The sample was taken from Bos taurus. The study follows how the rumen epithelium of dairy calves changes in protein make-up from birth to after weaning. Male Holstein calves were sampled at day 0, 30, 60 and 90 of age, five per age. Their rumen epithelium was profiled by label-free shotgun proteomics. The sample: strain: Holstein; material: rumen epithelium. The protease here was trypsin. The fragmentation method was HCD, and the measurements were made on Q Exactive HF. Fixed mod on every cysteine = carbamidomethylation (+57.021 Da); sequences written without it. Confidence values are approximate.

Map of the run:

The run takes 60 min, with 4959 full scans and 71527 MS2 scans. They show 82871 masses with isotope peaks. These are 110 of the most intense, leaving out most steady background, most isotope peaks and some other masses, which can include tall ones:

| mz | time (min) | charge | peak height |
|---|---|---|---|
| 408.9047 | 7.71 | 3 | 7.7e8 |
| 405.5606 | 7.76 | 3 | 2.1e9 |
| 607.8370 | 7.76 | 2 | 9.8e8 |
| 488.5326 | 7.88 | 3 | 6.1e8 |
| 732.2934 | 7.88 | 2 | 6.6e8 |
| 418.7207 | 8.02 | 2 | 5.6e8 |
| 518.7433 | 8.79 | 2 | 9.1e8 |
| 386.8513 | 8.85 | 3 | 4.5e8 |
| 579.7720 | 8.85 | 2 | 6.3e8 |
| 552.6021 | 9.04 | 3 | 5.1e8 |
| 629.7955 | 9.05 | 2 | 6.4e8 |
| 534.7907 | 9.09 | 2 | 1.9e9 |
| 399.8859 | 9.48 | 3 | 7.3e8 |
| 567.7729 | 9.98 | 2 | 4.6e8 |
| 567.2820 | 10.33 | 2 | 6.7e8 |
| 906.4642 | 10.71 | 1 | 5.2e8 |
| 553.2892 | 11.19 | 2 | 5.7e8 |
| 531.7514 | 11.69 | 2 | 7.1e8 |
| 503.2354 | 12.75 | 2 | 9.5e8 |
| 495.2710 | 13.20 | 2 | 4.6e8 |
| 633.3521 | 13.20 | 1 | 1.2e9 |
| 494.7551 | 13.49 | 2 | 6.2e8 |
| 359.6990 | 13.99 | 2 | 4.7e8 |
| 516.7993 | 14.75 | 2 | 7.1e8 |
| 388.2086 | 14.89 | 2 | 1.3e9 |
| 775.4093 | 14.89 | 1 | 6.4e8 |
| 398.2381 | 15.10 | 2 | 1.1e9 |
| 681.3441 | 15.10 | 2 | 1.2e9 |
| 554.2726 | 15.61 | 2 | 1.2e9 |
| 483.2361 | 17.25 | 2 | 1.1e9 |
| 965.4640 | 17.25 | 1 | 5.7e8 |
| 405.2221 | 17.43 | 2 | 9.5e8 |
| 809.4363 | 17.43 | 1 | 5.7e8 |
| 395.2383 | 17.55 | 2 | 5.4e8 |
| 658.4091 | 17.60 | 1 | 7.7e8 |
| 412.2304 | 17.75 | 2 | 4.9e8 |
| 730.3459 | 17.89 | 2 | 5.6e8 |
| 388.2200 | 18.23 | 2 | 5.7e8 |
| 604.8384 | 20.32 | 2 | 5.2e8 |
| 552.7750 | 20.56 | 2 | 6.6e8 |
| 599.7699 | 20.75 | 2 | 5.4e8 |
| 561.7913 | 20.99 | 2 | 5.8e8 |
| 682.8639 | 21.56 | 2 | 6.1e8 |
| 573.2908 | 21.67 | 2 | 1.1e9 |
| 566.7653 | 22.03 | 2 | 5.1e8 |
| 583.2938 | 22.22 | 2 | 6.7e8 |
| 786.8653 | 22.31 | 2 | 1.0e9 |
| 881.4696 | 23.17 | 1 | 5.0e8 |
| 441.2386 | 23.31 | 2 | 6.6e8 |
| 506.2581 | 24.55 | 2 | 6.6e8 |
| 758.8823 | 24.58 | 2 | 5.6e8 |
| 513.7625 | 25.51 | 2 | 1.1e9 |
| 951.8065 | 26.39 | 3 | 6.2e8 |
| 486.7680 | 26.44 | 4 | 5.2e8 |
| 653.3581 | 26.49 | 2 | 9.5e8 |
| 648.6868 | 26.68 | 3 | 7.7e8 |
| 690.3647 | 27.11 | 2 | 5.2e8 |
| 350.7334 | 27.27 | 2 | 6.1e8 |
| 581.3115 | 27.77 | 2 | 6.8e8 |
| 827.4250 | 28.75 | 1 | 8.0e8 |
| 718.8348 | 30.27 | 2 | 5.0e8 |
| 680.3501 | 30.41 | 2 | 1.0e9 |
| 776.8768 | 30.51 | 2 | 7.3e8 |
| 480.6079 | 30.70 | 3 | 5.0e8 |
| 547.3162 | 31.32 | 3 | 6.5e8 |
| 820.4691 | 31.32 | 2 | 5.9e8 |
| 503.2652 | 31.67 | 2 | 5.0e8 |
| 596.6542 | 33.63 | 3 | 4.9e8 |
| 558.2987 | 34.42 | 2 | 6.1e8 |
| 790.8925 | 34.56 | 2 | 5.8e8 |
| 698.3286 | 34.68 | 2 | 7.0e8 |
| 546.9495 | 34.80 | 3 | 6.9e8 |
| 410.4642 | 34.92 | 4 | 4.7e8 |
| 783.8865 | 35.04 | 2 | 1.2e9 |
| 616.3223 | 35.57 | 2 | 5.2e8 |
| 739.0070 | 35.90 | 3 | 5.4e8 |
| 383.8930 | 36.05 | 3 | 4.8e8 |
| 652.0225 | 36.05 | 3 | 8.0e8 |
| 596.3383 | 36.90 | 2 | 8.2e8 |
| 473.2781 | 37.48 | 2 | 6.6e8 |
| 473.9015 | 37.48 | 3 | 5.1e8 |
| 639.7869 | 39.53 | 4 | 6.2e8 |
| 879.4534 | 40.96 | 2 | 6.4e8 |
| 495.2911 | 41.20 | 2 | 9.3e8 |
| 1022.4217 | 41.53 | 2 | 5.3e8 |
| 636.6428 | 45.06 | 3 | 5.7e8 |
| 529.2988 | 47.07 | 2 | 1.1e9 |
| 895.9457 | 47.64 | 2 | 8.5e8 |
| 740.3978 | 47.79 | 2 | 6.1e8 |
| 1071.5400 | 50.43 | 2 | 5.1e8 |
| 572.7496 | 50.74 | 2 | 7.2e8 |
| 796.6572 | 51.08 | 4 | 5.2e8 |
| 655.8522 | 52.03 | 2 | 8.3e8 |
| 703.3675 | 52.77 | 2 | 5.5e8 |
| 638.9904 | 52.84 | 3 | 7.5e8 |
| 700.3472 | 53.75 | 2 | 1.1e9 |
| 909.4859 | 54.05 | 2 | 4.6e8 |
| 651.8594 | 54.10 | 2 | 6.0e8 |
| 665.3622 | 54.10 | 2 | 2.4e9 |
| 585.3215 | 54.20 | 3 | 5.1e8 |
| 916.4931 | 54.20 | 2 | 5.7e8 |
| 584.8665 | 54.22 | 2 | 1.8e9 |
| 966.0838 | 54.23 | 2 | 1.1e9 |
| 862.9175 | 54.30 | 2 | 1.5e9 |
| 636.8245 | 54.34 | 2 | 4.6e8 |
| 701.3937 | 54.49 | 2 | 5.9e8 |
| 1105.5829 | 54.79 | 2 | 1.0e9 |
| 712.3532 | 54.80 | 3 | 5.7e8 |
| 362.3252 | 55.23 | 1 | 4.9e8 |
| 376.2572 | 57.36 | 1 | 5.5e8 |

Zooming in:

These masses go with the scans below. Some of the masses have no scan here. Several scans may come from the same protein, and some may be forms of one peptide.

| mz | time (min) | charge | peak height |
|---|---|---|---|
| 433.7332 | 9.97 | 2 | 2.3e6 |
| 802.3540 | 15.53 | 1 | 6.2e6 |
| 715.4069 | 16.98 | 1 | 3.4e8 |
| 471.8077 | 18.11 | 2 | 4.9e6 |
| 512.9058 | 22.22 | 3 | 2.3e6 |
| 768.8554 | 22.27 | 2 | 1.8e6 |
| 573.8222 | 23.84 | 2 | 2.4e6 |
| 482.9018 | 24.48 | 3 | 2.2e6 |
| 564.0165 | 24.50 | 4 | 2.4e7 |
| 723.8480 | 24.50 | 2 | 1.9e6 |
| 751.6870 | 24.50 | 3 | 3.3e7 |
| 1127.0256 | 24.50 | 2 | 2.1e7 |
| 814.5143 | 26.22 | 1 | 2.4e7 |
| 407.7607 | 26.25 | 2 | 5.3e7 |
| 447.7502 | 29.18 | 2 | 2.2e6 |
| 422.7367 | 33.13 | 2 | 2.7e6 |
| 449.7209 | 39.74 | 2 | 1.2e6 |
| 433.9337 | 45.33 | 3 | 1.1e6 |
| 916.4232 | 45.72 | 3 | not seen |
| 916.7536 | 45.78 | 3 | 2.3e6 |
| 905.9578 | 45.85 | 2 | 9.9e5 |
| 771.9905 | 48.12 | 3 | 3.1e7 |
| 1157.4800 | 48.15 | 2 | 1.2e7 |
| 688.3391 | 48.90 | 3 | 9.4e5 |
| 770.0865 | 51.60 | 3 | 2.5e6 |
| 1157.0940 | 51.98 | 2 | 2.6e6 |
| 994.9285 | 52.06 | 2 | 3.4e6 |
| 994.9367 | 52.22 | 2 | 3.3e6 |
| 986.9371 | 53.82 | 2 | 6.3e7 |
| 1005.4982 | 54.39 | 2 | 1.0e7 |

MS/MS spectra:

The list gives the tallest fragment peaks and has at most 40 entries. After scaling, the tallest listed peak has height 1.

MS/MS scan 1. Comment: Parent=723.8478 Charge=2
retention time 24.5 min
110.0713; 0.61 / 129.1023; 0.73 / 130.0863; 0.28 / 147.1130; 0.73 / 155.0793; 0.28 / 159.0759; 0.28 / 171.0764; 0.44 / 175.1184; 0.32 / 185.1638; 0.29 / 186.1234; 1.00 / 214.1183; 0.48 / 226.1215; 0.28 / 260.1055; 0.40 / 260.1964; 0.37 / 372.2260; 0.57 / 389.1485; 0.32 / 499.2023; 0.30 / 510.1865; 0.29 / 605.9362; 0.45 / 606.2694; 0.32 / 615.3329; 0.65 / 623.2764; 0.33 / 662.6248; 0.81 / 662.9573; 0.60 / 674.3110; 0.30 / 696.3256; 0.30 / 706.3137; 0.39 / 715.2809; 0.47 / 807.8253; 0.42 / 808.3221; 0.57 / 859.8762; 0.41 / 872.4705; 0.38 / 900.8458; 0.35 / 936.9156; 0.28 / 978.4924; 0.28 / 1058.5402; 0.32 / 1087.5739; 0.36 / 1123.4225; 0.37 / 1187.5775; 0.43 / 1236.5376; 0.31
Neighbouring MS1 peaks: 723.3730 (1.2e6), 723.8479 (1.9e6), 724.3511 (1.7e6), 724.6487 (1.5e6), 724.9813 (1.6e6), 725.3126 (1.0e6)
Ion assignments: 147.1130 = y_1 | 260.1964 = y_2 | 615.3329 = y_5 | 872.4705 = y_7 | 1058.5402 = y_8 | 1187.5775 = y_9 | 674.3110 = y_10^2 | 260.1055 = b_2 | 389.1485 = b_3 | 129.1023 = y_1-H2O | 130.0863 = y_1-NH3
Interpretation: VCEWKEPEELK
Est. probability: 99%

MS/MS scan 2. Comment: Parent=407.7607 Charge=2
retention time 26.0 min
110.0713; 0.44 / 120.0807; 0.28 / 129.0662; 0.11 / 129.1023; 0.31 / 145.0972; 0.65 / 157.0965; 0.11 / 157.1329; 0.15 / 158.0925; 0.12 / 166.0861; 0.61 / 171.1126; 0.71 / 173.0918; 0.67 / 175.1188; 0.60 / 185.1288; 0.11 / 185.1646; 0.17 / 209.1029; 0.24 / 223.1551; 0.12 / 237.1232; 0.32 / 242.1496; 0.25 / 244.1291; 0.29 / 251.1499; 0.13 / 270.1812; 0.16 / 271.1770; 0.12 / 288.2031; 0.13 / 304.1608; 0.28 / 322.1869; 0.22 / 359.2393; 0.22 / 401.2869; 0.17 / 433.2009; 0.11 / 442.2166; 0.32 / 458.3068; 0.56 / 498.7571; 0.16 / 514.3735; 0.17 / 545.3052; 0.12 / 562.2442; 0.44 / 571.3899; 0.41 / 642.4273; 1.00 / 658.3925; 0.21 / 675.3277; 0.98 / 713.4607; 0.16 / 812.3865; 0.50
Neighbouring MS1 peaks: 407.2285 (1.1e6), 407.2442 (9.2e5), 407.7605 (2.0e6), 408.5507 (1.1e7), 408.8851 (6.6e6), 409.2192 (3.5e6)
Ion assignments: 175.1188 = y_1 | 288.2031 = y_2 | 359.2393 = y_3 | 458.3068 = y_4 | 571.3899 = y_5 | 642.4273 = y_6 | 713.4607 = y_7 | 173.0918 = b_2 | 244.1291 = b_3 | 158.0925 = y_1-NH3 | 271.1770 = y_2-NH3 | 145.0972 = a_2
Interpretation: TAALVALR
Est. probability: 99%

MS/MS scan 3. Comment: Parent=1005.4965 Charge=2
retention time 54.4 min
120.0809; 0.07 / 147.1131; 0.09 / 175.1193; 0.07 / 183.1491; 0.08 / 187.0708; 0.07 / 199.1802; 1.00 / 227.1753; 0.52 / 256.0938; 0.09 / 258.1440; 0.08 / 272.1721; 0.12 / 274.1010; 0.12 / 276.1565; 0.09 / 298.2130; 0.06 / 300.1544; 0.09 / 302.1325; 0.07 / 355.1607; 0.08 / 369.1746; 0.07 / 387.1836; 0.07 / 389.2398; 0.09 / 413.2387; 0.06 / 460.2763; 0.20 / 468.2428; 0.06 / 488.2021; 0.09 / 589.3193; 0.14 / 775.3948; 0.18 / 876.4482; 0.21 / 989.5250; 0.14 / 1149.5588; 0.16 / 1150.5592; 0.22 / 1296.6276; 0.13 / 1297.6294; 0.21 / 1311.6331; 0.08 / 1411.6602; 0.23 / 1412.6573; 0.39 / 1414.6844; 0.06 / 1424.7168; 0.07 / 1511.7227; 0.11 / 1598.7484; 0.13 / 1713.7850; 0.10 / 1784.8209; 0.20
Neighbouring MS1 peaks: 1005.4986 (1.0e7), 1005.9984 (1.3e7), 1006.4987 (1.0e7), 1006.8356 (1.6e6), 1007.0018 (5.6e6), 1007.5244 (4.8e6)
Ion assignments: 147.1131 = y_1 | 276.1565 = y_2 | 389.2398 = y_3 | 460.2763 = y_4 | 589.3193 = y_5 | 775.3948 = y_6 | 876.4482 = y_7 | 989.5250 = y_8 | 1149.5588 = y_9 | 1296.6276 = y_10 | 1411.6602 = y_11 | 227.1753 = b_2 | 298.2130 = b_3 | 413.2387 = b_4 | 258.1440 = y_2-H2O | 199.1802 = a_2 | 187.0708 = internal-AD | 256.0938 = internal-ADS-H2O | 274.1010 = internal-ADS | 300.1544 = internal-IAD | 302.1325 = internal-DSV | 120.0809 = immonium F | 1150.5592 = y_9+i | 1297.6294 = y_10+i | 1412.6573 = y_11+i
Interpretation: LIADSVDFCLTWEALEK
Est. probability: 99%

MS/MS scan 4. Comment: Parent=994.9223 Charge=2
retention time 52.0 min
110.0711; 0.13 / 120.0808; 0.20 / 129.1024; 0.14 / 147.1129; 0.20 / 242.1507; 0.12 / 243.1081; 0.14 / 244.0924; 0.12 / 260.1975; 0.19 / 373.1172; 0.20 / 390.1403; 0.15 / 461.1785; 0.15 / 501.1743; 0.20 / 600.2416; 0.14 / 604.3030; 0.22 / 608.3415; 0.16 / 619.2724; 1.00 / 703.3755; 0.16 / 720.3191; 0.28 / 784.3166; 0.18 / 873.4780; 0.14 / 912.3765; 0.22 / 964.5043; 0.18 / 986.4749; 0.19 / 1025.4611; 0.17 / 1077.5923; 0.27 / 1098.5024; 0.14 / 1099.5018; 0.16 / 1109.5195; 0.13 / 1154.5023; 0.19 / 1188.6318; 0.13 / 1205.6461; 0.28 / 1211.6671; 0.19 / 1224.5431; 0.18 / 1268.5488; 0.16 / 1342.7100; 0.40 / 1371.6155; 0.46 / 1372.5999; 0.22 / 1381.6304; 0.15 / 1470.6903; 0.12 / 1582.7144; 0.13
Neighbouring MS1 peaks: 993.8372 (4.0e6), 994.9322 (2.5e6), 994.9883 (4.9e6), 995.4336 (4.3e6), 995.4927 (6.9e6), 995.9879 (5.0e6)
Ion assignments: 147.1129 = y_1 | 619.2724 = y_5 | 720.3191 = y_6 | 1109.5195 = y_9 | 1224.5431 = y_10 | 1371.6155 = y_11 | 1470.6903 = y_12 | 244.0924 = b_2 | 129.1024 = y_1-H2O | 373.1172 = b_3-H2O | 501.1743 = b_4-H2O | 600.2416 = b_5-H2O | 120.0808 = immonium F
Interpretation: ENM[Oxidation]QVFDFELTPEDMK
Est. probability: 90%

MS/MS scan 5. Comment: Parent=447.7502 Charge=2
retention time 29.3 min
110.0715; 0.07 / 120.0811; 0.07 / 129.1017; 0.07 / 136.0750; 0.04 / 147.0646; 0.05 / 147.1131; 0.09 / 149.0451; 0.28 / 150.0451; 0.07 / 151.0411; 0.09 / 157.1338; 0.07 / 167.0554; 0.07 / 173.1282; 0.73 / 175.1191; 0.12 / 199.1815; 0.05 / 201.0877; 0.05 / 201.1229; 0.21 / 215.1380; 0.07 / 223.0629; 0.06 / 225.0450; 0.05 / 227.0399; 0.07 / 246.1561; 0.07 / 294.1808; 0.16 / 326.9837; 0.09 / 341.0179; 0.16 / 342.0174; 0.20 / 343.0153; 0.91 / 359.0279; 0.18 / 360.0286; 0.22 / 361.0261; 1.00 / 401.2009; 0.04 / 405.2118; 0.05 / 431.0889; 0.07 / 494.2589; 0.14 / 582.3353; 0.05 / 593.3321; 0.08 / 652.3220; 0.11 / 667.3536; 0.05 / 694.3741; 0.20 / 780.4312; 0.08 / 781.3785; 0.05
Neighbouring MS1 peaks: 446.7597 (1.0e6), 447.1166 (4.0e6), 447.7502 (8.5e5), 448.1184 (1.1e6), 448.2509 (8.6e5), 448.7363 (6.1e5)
Ion assignments: 147.1131 = y_1 | 294.1808 = y_2 | 494.2589 = y_4 | 593.3321 = y_5 | 694.3741 = y_6 | 201.1229 = b_2 | 129.1017 = y_1-H2O | 405.2118 = y_3-H2O | 173.1282 = a_2 | 401.2009 = internal-TVAE | 120.0811 = immonium F
Interpretation: SLTVAEFK
Est. probability: 99%

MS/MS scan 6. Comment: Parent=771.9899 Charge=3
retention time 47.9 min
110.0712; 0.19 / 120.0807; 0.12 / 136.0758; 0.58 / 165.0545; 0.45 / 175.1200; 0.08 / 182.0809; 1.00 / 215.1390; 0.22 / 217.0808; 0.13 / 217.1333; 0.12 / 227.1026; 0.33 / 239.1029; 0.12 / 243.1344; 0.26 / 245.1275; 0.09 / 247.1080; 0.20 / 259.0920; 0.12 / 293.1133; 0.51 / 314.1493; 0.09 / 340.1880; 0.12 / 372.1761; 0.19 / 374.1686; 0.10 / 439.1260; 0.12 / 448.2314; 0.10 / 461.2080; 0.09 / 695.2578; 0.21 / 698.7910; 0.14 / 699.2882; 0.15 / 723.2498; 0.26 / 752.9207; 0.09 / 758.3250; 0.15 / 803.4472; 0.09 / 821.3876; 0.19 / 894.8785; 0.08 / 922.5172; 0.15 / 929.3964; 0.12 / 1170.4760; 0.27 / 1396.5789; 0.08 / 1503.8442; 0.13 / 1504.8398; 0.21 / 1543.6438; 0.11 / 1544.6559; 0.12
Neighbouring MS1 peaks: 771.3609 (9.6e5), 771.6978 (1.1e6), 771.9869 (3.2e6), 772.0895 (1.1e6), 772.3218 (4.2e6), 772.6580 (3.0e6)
Ion assignments: 182.0809 = y_1 | 439.1260 = b_3 | 723.2498 = b_5 | 1170.4760 = b_10 | 1396.5789 = b_12 | 698.7910 = b_12^2 | 1543.6438 = b_13 | 293.1133 = y_2-H2O | 695.2578 = a_5 | 217.0808 = internal-SE | 217.1333 = internal-FP-CO | 227.1026 = internal-PE | 245.1275 = internal-FP | 259.0920 = internal-EE | 374.1686 = internal-PEF | 448.2314 = internal-PGVGH | 110.0712 = immonium H | 120.0807 = immonium F | 136.0758 = immonium Y | 699.2882 = b_12^2+i | 1544.6559 = b_13+i
Interpretation: YCDFHPGVGHPEFPFSEEY
Est. probability: 90%

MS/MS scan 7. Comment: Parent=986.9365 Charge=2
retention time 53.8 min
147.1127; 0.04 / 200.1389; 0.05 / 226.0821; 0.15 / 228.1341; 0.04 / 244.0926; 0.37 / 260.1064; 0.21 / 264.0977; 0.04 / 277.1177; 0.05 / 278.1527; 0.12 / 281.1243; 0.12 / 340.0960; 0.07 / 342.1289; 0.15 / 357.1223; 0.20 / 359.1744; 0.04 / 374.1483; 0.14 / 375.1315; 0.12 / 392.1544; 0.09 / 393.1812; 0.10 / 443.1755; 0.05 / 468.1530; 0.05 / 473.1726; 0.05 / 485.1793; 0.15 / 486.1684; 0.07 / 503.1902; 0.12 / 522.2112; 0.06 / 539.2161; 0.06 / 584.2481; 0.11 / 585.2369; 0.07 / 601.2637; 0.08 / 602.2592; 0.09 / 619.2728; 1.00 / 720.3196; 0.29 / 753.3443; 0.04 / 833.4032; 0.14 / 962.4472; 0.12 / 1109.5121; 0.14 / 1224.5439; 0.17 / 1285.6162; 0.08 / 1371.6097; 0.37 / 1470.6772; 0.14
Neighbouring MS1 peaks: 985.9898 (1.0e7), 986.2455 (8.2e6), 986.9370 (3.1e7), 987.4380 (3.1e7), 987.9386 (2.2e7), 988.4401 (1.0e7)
Compared with scan 4, the neutral mass is about 15.97 Da lighter. Shared peaks include scan 4's b_2, y_1, y_5, y_6, y_9, y_10, y_11 and y_12.
Ion assignments: 147.1127 = y_1 | 278.1527 = y_2 | 393.1812 = y_3 | 619.2728 = y_5 | 720.3196 = y_6 | 833.4032 = y_7 | 962.4472 = y_8 | 1109.5121 = y_9 | 1224.5439 = y_10 | 1371.6097 = y_11 | 1470.6772 = y_12 | 244.0926 = b_2 | 375.1315 = b_3 | 503.1902 = b_4 | 602.2592 = b_5 | 601.2637 = y_5-H2O | 226.0821 = b_2-H2O | 357.1223 = b_3-H2O | 485.1793 = b_4-H2O | 486.1684 = b_4-NH3 | 584.2481 = b_5-H2O | 585.2369 = b_5-NH3 | 200.1389 = internal-QV-CO | 228.1341 = internal-QV | 260.1064 = internal-MQ | 277.1177 = internal-FE | 342.1289 = internal-PED | 359.1744 = internal-MQV | 374.1483 = internal-NMQ | 443.1755 = internal-TPED | 539.2161 = internal-FDFE
Interpretation: ENMQVFDFELTPEDMK
Est. probability: 99%

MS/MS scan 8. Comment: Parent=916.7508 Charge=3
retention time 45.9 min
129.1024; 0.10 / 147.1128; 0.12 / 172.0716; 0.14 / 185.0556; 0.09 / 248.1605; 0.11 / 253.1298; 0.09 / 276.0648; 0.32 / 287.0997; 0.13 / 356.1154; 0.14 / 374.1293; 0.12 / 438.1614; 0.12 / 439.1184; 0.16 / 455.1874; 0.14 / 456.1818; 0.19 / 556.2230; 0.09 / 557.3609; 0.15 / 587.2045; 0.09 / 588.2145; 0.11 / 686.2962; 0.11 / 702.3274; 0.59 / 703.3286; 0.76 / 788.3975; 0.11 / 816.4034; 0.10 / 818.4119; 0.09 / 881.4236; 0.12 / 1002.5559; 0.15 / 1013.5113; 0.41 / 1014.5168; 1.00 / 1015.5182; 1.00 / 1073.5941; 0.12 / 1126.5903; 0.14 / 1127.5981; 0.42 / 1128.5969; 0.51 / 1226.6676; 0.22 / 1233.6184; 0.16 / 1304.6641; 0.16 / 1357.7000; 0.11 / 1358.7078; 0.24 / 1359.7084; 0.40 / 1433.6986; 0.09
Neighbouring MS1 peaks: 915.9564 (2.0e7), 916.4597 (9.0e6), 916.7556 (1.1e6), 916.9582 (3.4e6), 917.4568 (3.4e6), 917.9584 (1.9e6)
Ion assignments: 147.1128 = y_1 | 248.1605 = y_2 | 557.3609 = y_5 | 276.0648 = b_2 | 129.1024 = y_1-H2O
Interpretation: CDYMDEVTYGELEKEEAQPIVTK via the M+1 peak
Est. probability: 50%
Competing matches: CDYMDEVTYGELEKEEAQ[Deamidated]PIVTK (10%)
The extra dalton could be deamidation or an isotope peak.

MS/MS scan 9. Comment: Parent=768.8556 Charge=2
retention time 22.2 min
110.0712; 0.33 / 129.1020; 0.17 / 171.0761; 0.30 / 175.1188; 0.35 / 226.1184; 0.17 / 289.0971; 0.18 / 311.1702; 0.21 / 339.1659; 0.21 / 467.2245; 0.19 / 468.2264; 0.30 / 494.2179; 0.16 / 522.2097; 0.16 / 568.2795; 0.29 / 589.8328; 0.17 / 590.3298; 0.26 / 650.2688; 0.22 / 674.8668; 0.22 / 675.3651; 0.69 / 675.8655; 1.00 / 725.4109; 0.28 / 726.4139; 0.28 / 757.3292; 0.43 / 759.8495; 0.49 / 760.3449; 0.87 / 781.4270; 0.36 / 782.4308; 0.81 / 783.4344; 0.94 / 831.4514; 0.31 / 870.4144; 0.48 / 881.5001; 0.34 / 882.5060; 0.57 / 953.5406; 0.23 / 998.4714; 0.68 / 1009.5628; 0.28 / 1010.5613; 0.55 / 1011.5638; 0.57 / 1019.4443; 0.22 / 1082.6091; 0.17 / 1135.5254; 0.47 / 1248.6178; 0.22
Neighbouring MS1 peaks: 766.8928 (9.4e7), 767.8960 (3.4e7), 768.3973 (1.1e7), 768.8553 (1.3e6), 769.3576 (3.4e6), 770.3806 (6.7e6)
Ion assignments: 175.1188 = y_1 | 757.3292 = y_6 | 870.4144 = y_7 | 998.4714 = y_8 | 1135.5254 = y_9 | 1248.6178 = y_10 | 289.0971 = b_2 | 522.2097 = b_4-NH3 | 650.2688 = b_5-NH3 | 759.8495 = parent-H2O^2 | 760.3449 = parent-NH3^2 | 110.0712 = immonium H
Interpretation: QCLHQICFTSSR
Est. probability: 99%

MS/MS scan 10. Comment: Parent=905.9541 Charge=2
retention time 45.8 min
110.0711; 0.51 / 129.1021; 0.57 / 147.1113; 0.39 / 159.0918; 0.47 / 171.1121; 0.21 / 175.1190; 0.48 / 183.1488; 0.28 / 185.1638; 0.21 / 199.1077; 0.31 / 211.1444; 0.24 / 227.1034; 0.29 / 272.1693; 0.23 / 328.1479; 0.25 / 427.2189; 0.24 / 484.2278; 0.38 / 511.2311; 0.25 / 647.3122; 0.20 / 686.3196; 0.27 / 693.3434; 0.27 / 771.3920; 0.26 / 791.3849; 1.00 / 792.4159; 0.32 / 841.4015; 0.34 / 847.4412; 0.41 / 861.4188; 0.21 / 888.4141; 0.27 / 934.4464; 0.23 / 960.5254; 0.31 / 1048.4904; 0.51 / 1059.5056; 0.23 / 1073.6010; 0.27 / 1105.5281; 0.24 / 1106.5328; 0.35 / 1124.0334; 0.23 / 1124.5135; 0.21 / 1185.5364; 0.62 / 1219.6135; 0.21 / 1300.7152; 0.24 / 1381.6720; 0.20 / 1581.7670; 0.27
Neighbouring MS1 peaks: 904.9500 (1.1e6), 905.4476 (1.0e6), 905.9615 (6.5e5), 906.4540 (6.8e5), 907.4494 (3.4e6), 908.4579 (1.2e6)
Ion assignments: 147.1113 = y_1 | 511.2311 = y_4 | 771.3920 = y_6 | 934.4464 = y_7 | 1048.4904 = y_8 | 1185.5364 = y_9 | 686.3196 = y_10^2 | 1581.7670 = y_12 | 791.3849 = y_12^2 | 129.1021 = y_1-H2O | 110.0711 = immonium H | 159.0918 = immonium W
Interpretation: TKPLWHNYFLCGFK
Est. probability: 99%

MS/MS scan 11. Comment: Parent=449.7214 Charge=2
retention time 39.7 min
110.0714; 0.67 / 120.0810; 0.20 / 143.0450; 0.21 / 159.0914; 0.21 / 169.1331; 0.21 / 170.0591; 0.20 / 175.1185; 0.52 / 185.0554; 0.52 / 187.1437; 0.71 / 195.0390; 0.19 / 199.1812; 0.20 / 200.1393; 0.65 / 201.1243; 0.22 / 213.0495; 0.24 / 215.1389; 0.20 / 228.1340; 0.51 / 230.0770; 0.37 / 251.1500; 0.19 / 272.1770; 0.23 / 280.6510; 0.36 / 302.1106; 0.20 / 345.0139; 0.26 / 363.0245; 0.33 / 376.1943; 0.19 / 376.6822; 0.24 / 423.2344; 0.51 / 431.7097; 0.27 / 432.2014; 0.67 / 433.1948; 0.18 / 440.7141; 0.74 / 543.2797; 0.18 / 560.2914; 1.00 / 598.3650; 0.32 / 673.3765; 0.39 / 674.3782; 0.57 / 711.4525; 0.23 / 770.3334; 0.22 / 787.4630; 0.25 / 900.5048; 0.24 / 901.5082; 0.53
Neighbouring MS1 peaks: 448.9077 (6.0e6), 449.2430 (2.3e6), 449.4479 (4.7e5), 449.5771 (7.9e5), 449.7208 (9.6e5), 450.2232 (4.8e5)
Ion assignments: 770.3334 = y_6 | 440.7141 = parent-H2O^2
Interpretation: KLTM[Oxidation]DM[Oxidation]K
Est. probability: 50%
Looks chimeric with: DNTINLIHTFR, 3+, precursor 448.57. Ions: 175.1185 = y_1 | 230.0770 = b_2 | 423.2344 = y_3 | 560.2914 = y_4 | 673.3765 = y_5 | 900.5048 = y_7

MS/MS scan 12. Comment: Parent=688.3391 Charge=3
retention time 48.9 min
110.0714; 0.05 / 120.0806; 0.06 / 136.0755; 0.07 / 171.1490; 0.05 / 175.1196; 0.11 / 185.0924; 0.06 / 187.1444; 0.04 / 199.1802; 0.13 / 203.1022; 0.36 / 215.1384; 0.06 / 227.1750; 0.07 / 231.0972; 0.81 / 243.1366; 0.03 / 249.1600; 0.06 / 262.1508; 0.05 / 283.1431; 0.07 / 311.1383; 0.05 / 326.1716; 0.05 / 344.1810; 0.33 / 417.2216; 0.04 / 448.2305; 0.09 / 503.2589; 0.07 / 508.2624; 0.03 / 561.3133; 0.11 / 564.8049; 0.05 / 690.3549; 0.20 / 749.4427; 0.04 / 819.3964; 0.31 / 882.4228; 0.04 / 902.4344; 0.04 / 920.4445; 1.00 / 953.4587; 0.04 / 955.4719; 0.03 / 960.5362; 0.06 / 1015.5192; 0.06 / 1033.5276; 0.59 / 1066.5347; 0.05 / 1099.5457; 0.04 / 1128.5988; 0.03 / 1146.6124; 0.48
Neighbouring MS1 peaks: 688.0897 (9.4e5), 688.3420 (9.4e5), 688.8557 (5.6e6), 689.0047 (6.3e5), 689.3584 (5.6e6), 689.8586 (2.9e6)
Ion assignments: none
Interpretation: no confident match

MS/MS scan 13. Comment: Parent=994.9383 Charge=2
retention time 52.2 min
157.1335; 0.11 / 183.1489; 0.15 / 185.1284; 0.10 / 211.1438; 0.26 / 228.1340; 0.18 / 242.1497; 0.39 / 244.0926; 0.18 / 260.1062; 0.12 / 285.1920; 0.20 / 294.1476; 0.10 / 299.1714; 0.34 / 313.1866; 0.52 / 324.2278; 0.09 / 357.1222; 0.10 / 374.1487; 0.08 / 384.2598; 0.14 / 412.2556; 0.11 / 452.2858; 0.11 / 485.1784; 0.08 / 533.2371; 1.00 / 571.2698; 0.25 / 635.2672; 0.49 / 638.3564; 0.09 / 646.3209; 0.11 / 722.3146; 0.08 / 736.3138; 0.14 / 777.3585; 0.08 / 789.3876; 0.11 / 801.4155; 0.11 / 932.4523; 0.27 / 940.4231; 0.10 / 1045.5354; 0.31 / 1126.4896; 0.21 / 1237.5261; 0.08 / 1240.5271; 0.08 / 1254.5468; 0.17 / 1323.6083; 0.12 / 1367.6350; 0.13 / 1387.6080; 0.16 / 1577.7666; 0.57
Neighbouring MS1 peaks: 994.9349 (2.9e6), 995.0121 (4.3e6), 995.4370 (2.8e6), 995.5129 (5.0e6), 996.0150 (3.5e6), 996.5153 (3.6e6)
Relative to scan 7, this peptide measures about 16.00 Da heavier. Recurring here: that scan's b_2. Moved by the same mass: scan 7's y_2 to 294.1476, y_5 to 635.2672, y_6 to 736.3138, y_10 to 1240.5271, y_11 to 1387.6080.
Ion assignments: 294.1476 = y_2 | 635.2672 = y_5 | 736.3138 = y_6 | 1240.5271 = y_10 | 1387.6080 = y_11 | 244.0926 = b_2 | 571.2698 = y_5-CH4SO | 1323.6083 = y_11-CH4SO | 357.1222 = b_3-H2O | 485.1784 = b_4-H2O
Interpretation: ENMQVFDFELTPEDM[Oxidation]K
Est. probability: 90%
Looks chimeric with: AIGAVPLIQGEYMIPCEK, 2+, precursor 995.01. Ions: 185.1284 = b_2 | 242.1497 = b_3 | 313.1866 = b_4 | 412.2556 = b_5 | 533.2371 = y_4 | 646.3209 = y_5 | 777.3585 = y_6 | 940.4231 = y_7 | 1126.4896 = y_9 | 1254.5468 = y_10 | 1367.6350 = y_11 | 1577.7666 = y_13

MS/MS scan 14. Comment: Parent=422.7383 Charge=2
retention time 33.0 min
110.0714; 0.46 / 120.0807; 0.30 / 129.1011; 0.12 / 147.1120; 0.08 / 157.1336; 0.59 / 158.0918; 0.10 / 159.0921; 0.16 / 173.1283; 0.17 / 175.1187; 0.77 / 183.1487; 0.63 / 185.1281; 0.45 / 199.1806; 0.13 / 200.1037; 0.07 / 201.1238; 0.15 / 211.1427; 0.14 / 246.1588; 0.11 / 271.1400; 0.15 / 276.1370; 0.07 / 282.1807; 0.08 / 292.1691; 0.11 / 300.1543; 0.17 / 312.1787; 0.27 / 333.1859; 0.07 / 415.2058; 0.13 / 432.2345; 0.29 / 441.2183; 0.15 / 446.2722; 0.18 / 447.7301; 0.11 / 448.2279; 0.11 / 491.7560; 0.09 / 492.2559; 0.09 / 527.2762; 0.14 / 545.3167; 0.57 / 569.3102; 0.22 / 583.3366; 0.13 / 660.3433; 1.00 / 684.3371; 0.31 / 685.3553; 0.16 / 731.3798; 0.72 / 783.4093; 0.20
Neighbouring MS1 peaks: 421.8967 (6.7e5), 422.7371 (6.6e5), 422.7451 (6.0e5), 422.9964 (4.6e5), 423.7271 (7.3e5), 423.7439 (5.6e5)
Ion assignments: 175.1187 = y_1 | 246.1588 = y_2 | 432.2345 = y_3 | 545.3167 = y_4 | 660.3433 = y_5 | 731.3798 = y_6 | 185.1281 = b_2 | 300.1543 = b_3 | 158.0918 = y_1-NH3 | 415.2058 = y_3-NH3 | 157.1336 = a_2 | 159.0921 = immonium W
Interpretation: LADIWAR
Est. probability: 95%

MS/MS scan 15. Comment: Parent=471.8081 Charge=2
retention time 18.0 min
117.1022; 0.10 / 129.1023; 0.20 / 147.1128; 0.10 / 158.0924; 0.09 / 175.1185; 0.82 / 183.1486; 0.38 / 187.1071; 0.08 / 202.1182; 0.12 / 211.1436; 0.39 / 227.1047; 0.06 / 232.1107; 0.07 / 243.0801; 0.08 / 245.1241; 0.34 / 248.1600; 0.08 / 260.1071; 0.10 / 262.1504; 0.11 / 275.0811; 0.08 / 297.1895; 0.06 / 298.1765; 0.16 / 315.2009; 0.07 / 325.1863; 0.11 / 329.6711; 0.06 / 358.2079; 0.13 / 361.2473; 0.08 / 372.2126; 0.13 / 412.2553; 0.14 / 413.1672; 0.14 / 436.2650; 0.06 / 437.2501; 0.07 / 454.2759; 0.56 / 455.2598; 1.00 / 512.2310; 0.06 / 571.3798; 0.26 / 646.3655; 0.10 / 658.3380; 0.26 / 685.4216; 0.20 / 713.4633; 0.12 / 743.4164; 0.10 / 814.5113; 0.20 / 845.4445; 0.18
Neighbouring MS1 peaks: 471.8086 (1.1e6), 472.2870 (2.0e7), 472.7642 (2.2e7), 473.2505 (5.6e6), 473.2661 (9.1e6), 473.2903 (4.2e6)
Ion assignments: 175.1185 = y_1 | 713.4633 = y_7 | 814.5113 = y_8 | 158.0924 = y_1-NH3
Interpretation: KTAALVALR
Est. probability: 90%

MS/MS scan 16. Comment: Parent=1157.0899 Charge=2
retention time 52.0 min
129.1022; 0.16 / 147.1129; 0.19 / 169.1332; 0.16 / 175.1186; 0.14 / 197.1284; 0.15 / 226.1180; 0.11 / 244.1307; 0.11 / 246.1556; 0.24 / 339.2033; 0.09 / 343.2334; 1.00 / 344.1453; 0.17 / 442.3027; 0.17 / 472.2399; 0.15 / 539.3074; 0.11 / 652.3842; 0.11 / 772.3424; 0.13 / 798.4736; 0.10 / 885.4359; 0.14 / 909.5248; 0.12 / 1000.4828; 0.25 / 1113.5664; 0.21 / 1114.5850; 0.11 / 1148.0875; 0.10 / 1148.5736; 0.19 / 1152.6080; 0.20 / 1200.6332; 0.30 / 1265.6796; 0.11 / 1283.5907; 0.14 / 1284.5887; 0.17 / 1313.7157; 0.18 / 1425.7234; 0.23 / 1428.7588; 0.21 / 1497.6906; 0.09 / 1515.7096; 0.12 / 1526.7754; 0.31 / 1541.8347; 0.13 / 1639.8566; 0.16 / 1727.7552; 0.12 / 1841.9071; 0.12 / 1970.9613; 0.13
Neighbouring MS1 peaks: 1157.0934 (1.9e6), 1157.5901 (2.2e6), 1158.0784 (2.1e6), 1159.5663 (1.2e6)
Ion assignments: 147.1129 = y_1 | 343.2334 = y_3 | 442.3027 = y_4 | 798.4736 = y_7 | 1200.6332 = y_11 | 1313.7157 = y_12 | 1428.7588 = y_13 | 1541.8347 = y_14 | 244.1307 = b_2 | 472.2399 = b_4 | 772.3424 = b_7 | 885.4359 = b_8 | 1515.7096 = b_14 | 1970.9613 = b_18 | 129.1022 = y_1-H2O | 226.1180 = b_2-H2O | 339.2033 = b_3-H2O | 1497.6906 = b_14-H2O | 1148.0875 = parent-H2O^2 | 1148.5736 = parent-NH3^2 | 169.1332 = internal-VP-CO | 197.1284 = internal-VP
Interpretation: DKLDGNELDLSLSDLNEVPVK
Est. probability: 99%

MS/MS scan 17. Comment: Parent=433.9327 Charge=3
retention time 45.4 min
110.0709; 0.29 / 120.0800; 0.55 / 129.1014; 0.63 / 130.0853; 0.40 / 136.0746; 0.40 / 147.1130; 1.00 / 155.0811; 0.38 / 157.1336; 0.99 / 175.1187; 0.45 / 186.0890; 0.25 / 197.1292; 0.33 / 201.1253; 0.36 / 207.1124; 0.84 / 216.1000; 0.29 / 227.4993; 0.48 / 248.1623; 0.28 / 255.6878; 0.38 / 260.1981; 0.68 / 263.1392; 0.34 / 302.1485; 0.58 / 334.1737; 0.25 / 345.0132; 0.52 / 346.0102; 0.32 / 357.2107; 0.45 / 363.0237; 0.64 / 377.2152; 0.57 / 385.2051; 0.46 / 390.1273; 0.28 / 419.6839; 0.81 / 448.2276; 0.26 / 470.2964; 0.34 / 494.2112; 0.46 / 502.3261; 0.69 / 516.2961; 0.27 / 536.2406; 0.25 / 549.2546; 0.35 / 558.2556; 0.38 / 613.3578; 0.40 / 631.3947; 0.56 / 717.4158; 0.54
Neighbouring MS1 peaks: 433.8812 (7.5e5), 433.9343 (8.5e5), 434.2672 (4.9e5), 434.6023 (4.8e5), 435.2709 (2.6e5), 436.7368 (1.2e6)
Ion assignments: 147.1130 = y_1 | 260.1981 = y_2 | 502.3261 = y_4 | 717.4158 = y_6 | 357.2107 = b_3 | 470.2964 = b_4 | 129.1014 = y_1-H2O | 130.0853 = y_1-NH3 | 613.3578 = y_5-NH3
Interpretation: LKDILSQLEIK
Est. probability: 99%

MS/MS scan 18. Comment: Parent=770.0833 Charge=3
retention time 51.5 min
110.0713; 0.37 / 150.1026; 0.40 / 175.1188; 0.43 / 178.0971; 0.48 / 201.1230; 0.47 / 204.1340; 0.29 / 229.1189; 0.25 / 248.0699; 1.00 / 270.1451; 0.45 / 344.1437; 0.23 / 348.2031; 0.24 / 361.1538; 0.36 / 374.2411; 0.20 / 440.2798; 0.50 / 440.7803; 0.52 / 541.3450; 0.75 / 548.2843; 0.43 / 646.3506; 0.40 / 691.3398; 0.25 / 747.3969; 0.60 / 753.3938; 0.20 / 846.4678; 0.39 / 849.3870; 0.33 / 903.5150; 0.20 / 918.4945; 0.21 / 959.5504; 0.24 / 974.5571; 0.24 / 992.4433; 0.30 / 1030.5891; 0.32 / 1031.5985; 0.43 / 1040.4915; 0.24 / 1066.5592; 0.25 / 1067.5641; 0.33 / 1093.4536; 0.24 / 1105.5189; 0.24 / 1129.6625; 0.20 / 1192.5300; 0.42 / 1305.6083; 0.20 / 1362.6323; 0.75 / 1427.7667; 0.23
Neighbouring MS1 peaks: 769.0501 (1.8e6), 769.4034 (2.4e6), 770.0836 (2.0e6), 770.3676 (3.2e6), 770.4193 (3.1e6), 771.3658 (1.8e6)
Ion assignments: 204.1340 = y_2 | 374.2411 = y_4 | 646.3506 = y_8 | 747.3969 = y_9 | 846.4678 = y_10 | 959.5504 = y_11 | 1030.5891 = y_12 | 1129.6625 = y_13 | 903.5150 = y_19^2 | 974.5571 = y_21^2 | 248.0699 = b_2 | 361.1538 = b_3 | 110.0713 = immonium H
Interpretation: SCLAAGLLQHQVAIVTGGGTGIGK
Est. probability: 90%

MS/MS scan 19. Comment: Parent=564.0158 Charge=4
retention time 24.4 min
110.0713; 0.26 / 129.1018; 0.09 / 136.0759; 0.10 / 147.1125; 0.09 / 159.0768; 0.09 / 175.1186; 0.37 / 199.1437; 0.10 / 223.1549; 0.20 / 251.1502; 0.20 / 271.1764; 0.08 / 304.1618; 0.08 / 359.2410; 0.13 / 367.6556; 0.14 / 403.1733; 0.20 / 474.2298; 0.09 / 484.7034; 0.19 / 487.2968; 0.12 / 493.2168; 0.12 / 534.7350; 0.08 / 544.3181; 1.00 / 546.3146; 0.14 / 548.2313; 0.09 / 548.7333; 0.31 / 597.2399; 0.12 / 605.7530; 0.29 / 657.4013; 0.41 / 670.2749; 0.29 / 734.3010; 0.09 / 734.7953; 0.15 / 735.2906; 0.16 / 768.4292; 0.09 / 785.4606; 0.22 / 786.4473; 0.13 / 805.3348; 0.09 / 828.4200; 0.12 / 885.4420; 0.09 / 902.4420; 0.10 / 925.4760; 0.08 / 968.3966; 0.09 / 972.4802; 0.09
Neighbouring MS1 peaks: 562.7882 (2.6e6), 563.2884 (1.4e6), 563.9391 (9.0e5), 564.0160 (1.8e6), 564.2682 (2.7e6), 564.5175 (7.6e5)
Ion assignments: 175.1186 = y_1 | 359.2410 = y_3 | 487.2968 = y_4 | 544.3181 = y_5 | 657.4013 = y_6 | 785.4606 = y_7 | 251.1502 = b_2 | 597.2399 = b_5 | 734.3010 = b_6 | 367.6556 = b_6^2 | 805.3348 = b_7 | 403.1733 = b_7^2 | 968.3966 = b_8 | 484.7034 = b_8^2 | 548.7333 = b_9^2 | 605.7530 = b_10^2 | 670.2749 = b_11^2 | 734.7953 = b_12^2 | 271.1764 = y_2-NH3 | 768.4292 = y_7-NH3 | 223.1549 = a_2 | 110.0713 = immonium H | 136.0759 = immonium Y | 735.2906 = b_12^2+i
Interpretation: HIDCAHAYQNEEQIGQAIR
Est. probability: 99%

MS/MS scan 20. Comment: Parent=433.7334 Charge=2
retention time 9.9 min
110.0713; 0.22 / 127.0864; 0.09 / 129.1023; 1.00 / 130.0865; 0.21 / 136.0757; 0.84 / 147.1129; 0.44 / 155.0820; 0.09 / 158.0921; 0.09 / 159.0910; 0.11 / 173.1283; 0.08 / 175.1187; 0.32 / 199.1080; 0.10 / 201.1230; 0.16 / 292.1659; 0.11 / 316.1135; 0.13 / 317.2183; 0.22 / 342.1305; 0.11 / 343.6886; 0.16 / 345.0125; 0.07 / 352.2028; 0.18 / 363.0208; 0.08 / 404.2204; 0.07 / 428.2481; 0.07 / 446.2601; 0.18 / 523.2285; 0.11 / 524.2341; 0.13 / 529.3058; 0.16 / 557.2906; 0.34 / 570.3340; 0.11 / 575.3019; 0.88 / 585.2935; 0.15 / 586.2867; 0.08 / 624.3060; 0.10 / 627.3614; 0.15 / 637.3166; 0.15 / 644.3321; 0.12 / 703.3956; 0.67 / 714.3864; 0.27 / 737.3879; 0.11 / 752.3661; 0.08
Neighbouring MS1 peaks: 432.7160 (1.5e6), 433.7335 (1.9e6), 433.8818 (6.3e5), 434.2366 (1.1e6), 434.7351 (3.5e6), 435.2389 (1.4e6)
Ion assignments: 147.1129 = y_1 | 575.3019 = y_5 | 292.1659 = b_2 | 129.1023 = y_1-H2O | 130.0865 = y_1-NH3 | 557.2906 = y_5-H2O | 316.1135 = internal-DEA | 136.0757 = immonium Y
Interpretation: KYDEAIK
Est. probability: 35%
Competing matches: YKELGEK (35%)
The fragments do not clearly separate these candidates.

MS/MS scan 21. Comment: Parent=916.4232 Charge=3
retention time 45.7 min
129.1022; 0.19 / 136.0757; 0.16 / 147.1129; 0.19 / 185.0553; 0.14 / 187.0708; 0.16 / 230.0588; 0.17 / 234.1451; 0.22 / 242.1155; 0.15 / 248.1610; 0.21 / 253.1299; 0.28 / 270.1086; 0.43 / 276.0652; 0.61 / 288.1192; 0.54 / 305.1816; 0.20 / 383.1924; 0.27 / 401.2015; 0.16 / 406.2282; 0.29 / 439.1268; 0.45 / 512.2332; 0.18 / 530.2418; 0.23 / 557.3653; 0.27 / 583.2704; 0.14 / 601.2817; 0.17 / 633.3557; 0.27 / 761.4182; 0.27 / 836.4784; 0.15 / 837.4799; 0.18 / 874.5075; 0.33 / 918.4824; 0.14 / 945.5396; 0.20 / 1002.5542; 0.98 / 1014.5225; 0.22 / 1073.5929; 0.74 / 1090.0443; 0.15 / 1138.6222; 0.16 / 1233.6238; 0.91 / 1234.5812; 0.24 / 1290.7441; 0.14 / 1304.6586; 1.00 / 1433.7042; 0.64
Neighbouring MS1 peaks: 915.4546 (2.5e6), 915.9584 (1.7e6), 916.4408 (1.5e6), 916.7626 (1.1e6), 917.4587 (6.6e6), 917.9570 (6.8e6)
Ion assignments: 147.1129 = y_1 | 248.1610 = y_2 | 557.3653 = y_5 | 276.0652 = b_2 | 439.1268 = b_3 | 129.1022 = y_1-H2O | 136.0757 = immonium Y
Interpretation: CDYMDEVTYGELEKEEAQPIVTK
Est. probability: 60%

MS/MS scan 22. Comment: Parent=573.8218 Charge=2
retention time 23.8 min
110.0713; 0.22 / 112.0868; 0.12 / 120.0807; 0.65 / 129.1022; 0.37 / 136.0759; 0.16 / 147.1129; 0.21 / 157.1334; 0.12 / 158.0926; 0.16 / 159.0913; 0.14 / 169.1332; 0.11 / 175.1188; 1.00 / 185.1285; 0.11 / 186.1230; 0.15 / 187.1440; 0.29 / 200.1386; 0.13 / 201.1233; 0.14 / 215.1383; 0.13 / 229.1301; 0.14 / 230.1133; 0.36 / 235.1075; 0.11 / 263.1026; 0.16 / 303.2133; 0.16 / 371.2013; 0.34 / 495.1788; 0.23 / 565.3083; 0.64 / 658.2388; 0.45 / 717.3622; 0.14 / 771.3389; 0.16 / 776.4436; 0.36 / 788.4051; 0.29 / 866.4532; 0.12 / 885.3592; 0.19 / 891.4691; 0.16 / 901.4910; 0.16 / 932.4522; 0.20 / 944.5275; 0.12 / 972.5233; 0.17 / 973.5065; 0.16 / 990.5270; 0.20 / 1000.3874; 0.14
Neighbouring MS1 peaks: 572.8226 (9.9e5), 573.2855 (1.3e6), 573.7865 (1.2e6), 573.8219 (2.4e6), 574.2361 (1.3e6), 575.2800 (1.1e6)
Ion assignments: 175.1188 = y_1 | 776.4436 = y_7 | 891.4691 = y_8 | 990.5270 = y_9 | 371.2013 = b_3 | 717.3622 = b_6 | 788.4051 = b_7 | 901.4910 = b_8 | 972.5233 = b_9 | 158.0926 = y_1-NH3 | 229.1301 = y_2-NH3 | 973.5065 = y_9-NH3 | 944.5275 = a_9 | 565.3083 = parent-NH3^2 | 157.1334 = internal-AL-CO | 185.1285 = internal-AL | 112.0868 = immonium R-NH3 | 120.0807 = immonium F
Interpretation: RVDQAFALAR
Est. probability: 99%

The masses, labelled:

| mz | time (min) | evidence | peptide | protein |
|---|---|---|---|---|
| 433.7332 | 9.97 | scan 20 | KYDEAIK (only a guess) | - |
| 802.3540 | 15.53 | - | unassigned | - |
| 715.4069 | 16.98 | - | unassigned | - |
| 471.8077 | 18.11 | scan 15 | KTAALVALR | Aldo-keto reductase family 1 member C4 (G3X7D7) |
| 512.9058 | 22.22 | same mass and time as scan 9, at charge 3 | QCLHQICFTSSR | MFAP5 |
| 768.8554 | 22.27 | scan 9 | QCLHQICFTSSR | MFAP5 |
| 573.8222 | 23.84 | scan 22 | RVDQAFALAR | CSAD |
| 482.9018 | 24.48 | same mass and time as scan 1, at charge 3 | VCEWKEPEELK | CSAD |
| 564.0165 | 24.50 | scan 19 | HIDCAHAYQNEEQIGQAIR | Aldo-keto reductase family 1 member C4 (G3X7D7) |
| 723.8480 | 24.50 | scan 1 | VCEWKEPEELK | CSAD |
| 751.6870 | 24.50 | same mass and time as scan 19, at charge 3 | HIDCAHAYQNEEQIGQAIR | Aldo-keto reductase family 1 member C4 (G3X7D7) |
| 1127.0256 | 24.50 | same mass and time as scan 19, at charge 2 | HIDCAHAYQNEEQIGQAIR | Aldo-keto reductase family 1 member C4 (G3X7D7) |
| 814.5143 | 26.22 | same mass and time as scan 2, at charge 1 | TAALVALR | Aldo-keto reductase family 1 member C4 (G3X7D7) |
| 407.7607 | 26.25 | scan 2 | TAALVALR | Aldo-keto reductase family 1 member C4 (G3X7D7) |
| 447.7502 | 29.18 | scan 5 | SLTVAEFK | TBCB |
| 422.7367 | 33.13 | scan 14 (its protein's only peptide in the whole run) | LADIWAR | DHCR7 (rests on one peptide) |
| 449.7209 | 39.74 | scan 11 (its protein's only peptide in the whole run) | KLTM[Oxidation]DM[Oxidation]K (uncertain) | MACO1, if the peptide is right (rests on one peptide) |
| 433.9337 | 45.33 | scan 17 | LKDILSQLEIK | SERPINA3-8 |
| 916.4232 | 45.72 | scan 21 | CDYMDEVTYGELEKEEAQPIVTK (uncertain) | HNRNPUL2, if the peptide is right |
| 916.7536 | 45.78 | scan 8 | CDYMDEVTYGELEKEEAQPIVTK via the M+1 peak (only a guess) | HNRNPUL2, if the peptide is right |
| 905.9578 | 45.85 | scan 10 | TKPLWHNYFLCGFK | GALK2 |
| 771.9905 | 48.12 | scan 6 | YCDFHPGVGHPEFPFSEEY | Aldo-keto reductase family 1 member C4 (G3X7D7) |
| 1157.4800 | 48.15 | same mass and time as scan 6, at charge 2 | YCDFHPGVGHPEFPFSEEY | Aldo-keto reductase family 1 member C4 (G3X7D7) |
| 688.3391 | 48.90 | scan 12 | unassigned | - |
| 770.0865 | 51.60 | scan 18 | SCLAAGLLQHQVAIVTGGGTGIGK | PECR |
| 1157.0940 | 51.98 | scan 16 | DKLDGNELDLSLSDLNEVPVK | LRRC59 |
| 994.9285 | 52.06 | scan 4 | ENM[Oxidation]QVFDFELTPEDMK | Aldo-keto reductase family 1 member C4 (G3X7D7) |
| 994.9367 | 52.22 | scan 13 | ENMQVFDFELTPEDM[Oxidation]K | Aldo-keto reductase family 1 member C4 (G3X7D7) |
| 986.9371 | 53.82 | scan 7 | ENMQVFDFELTPEDMK | Aldo-keto reductase family 1 member C4 (G3X7D7) |
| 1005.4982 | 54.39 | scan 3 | LIADSVDFCLTWEALEK | Aldo-keto reductase family 1 member C4 (G3X7D7) |

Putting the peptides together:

- Scans 1 and 22: 2 peptides of Cysteine sulfinic acid decarboxylase (CSAD, A0AAA9T8U5). These scans cover residues 63-73 and 400-409 of its 513 residues.
- Scans 2, 3, 4, 6, 7, 13, 15 and 19: 6 peptides of Aldo-keto reductase family 1 member C4 (LOC782061, G3X7D7). These scans cover residues 68-86, 157-173, 270-278, 299-314 and 325-343 of its 343 residues.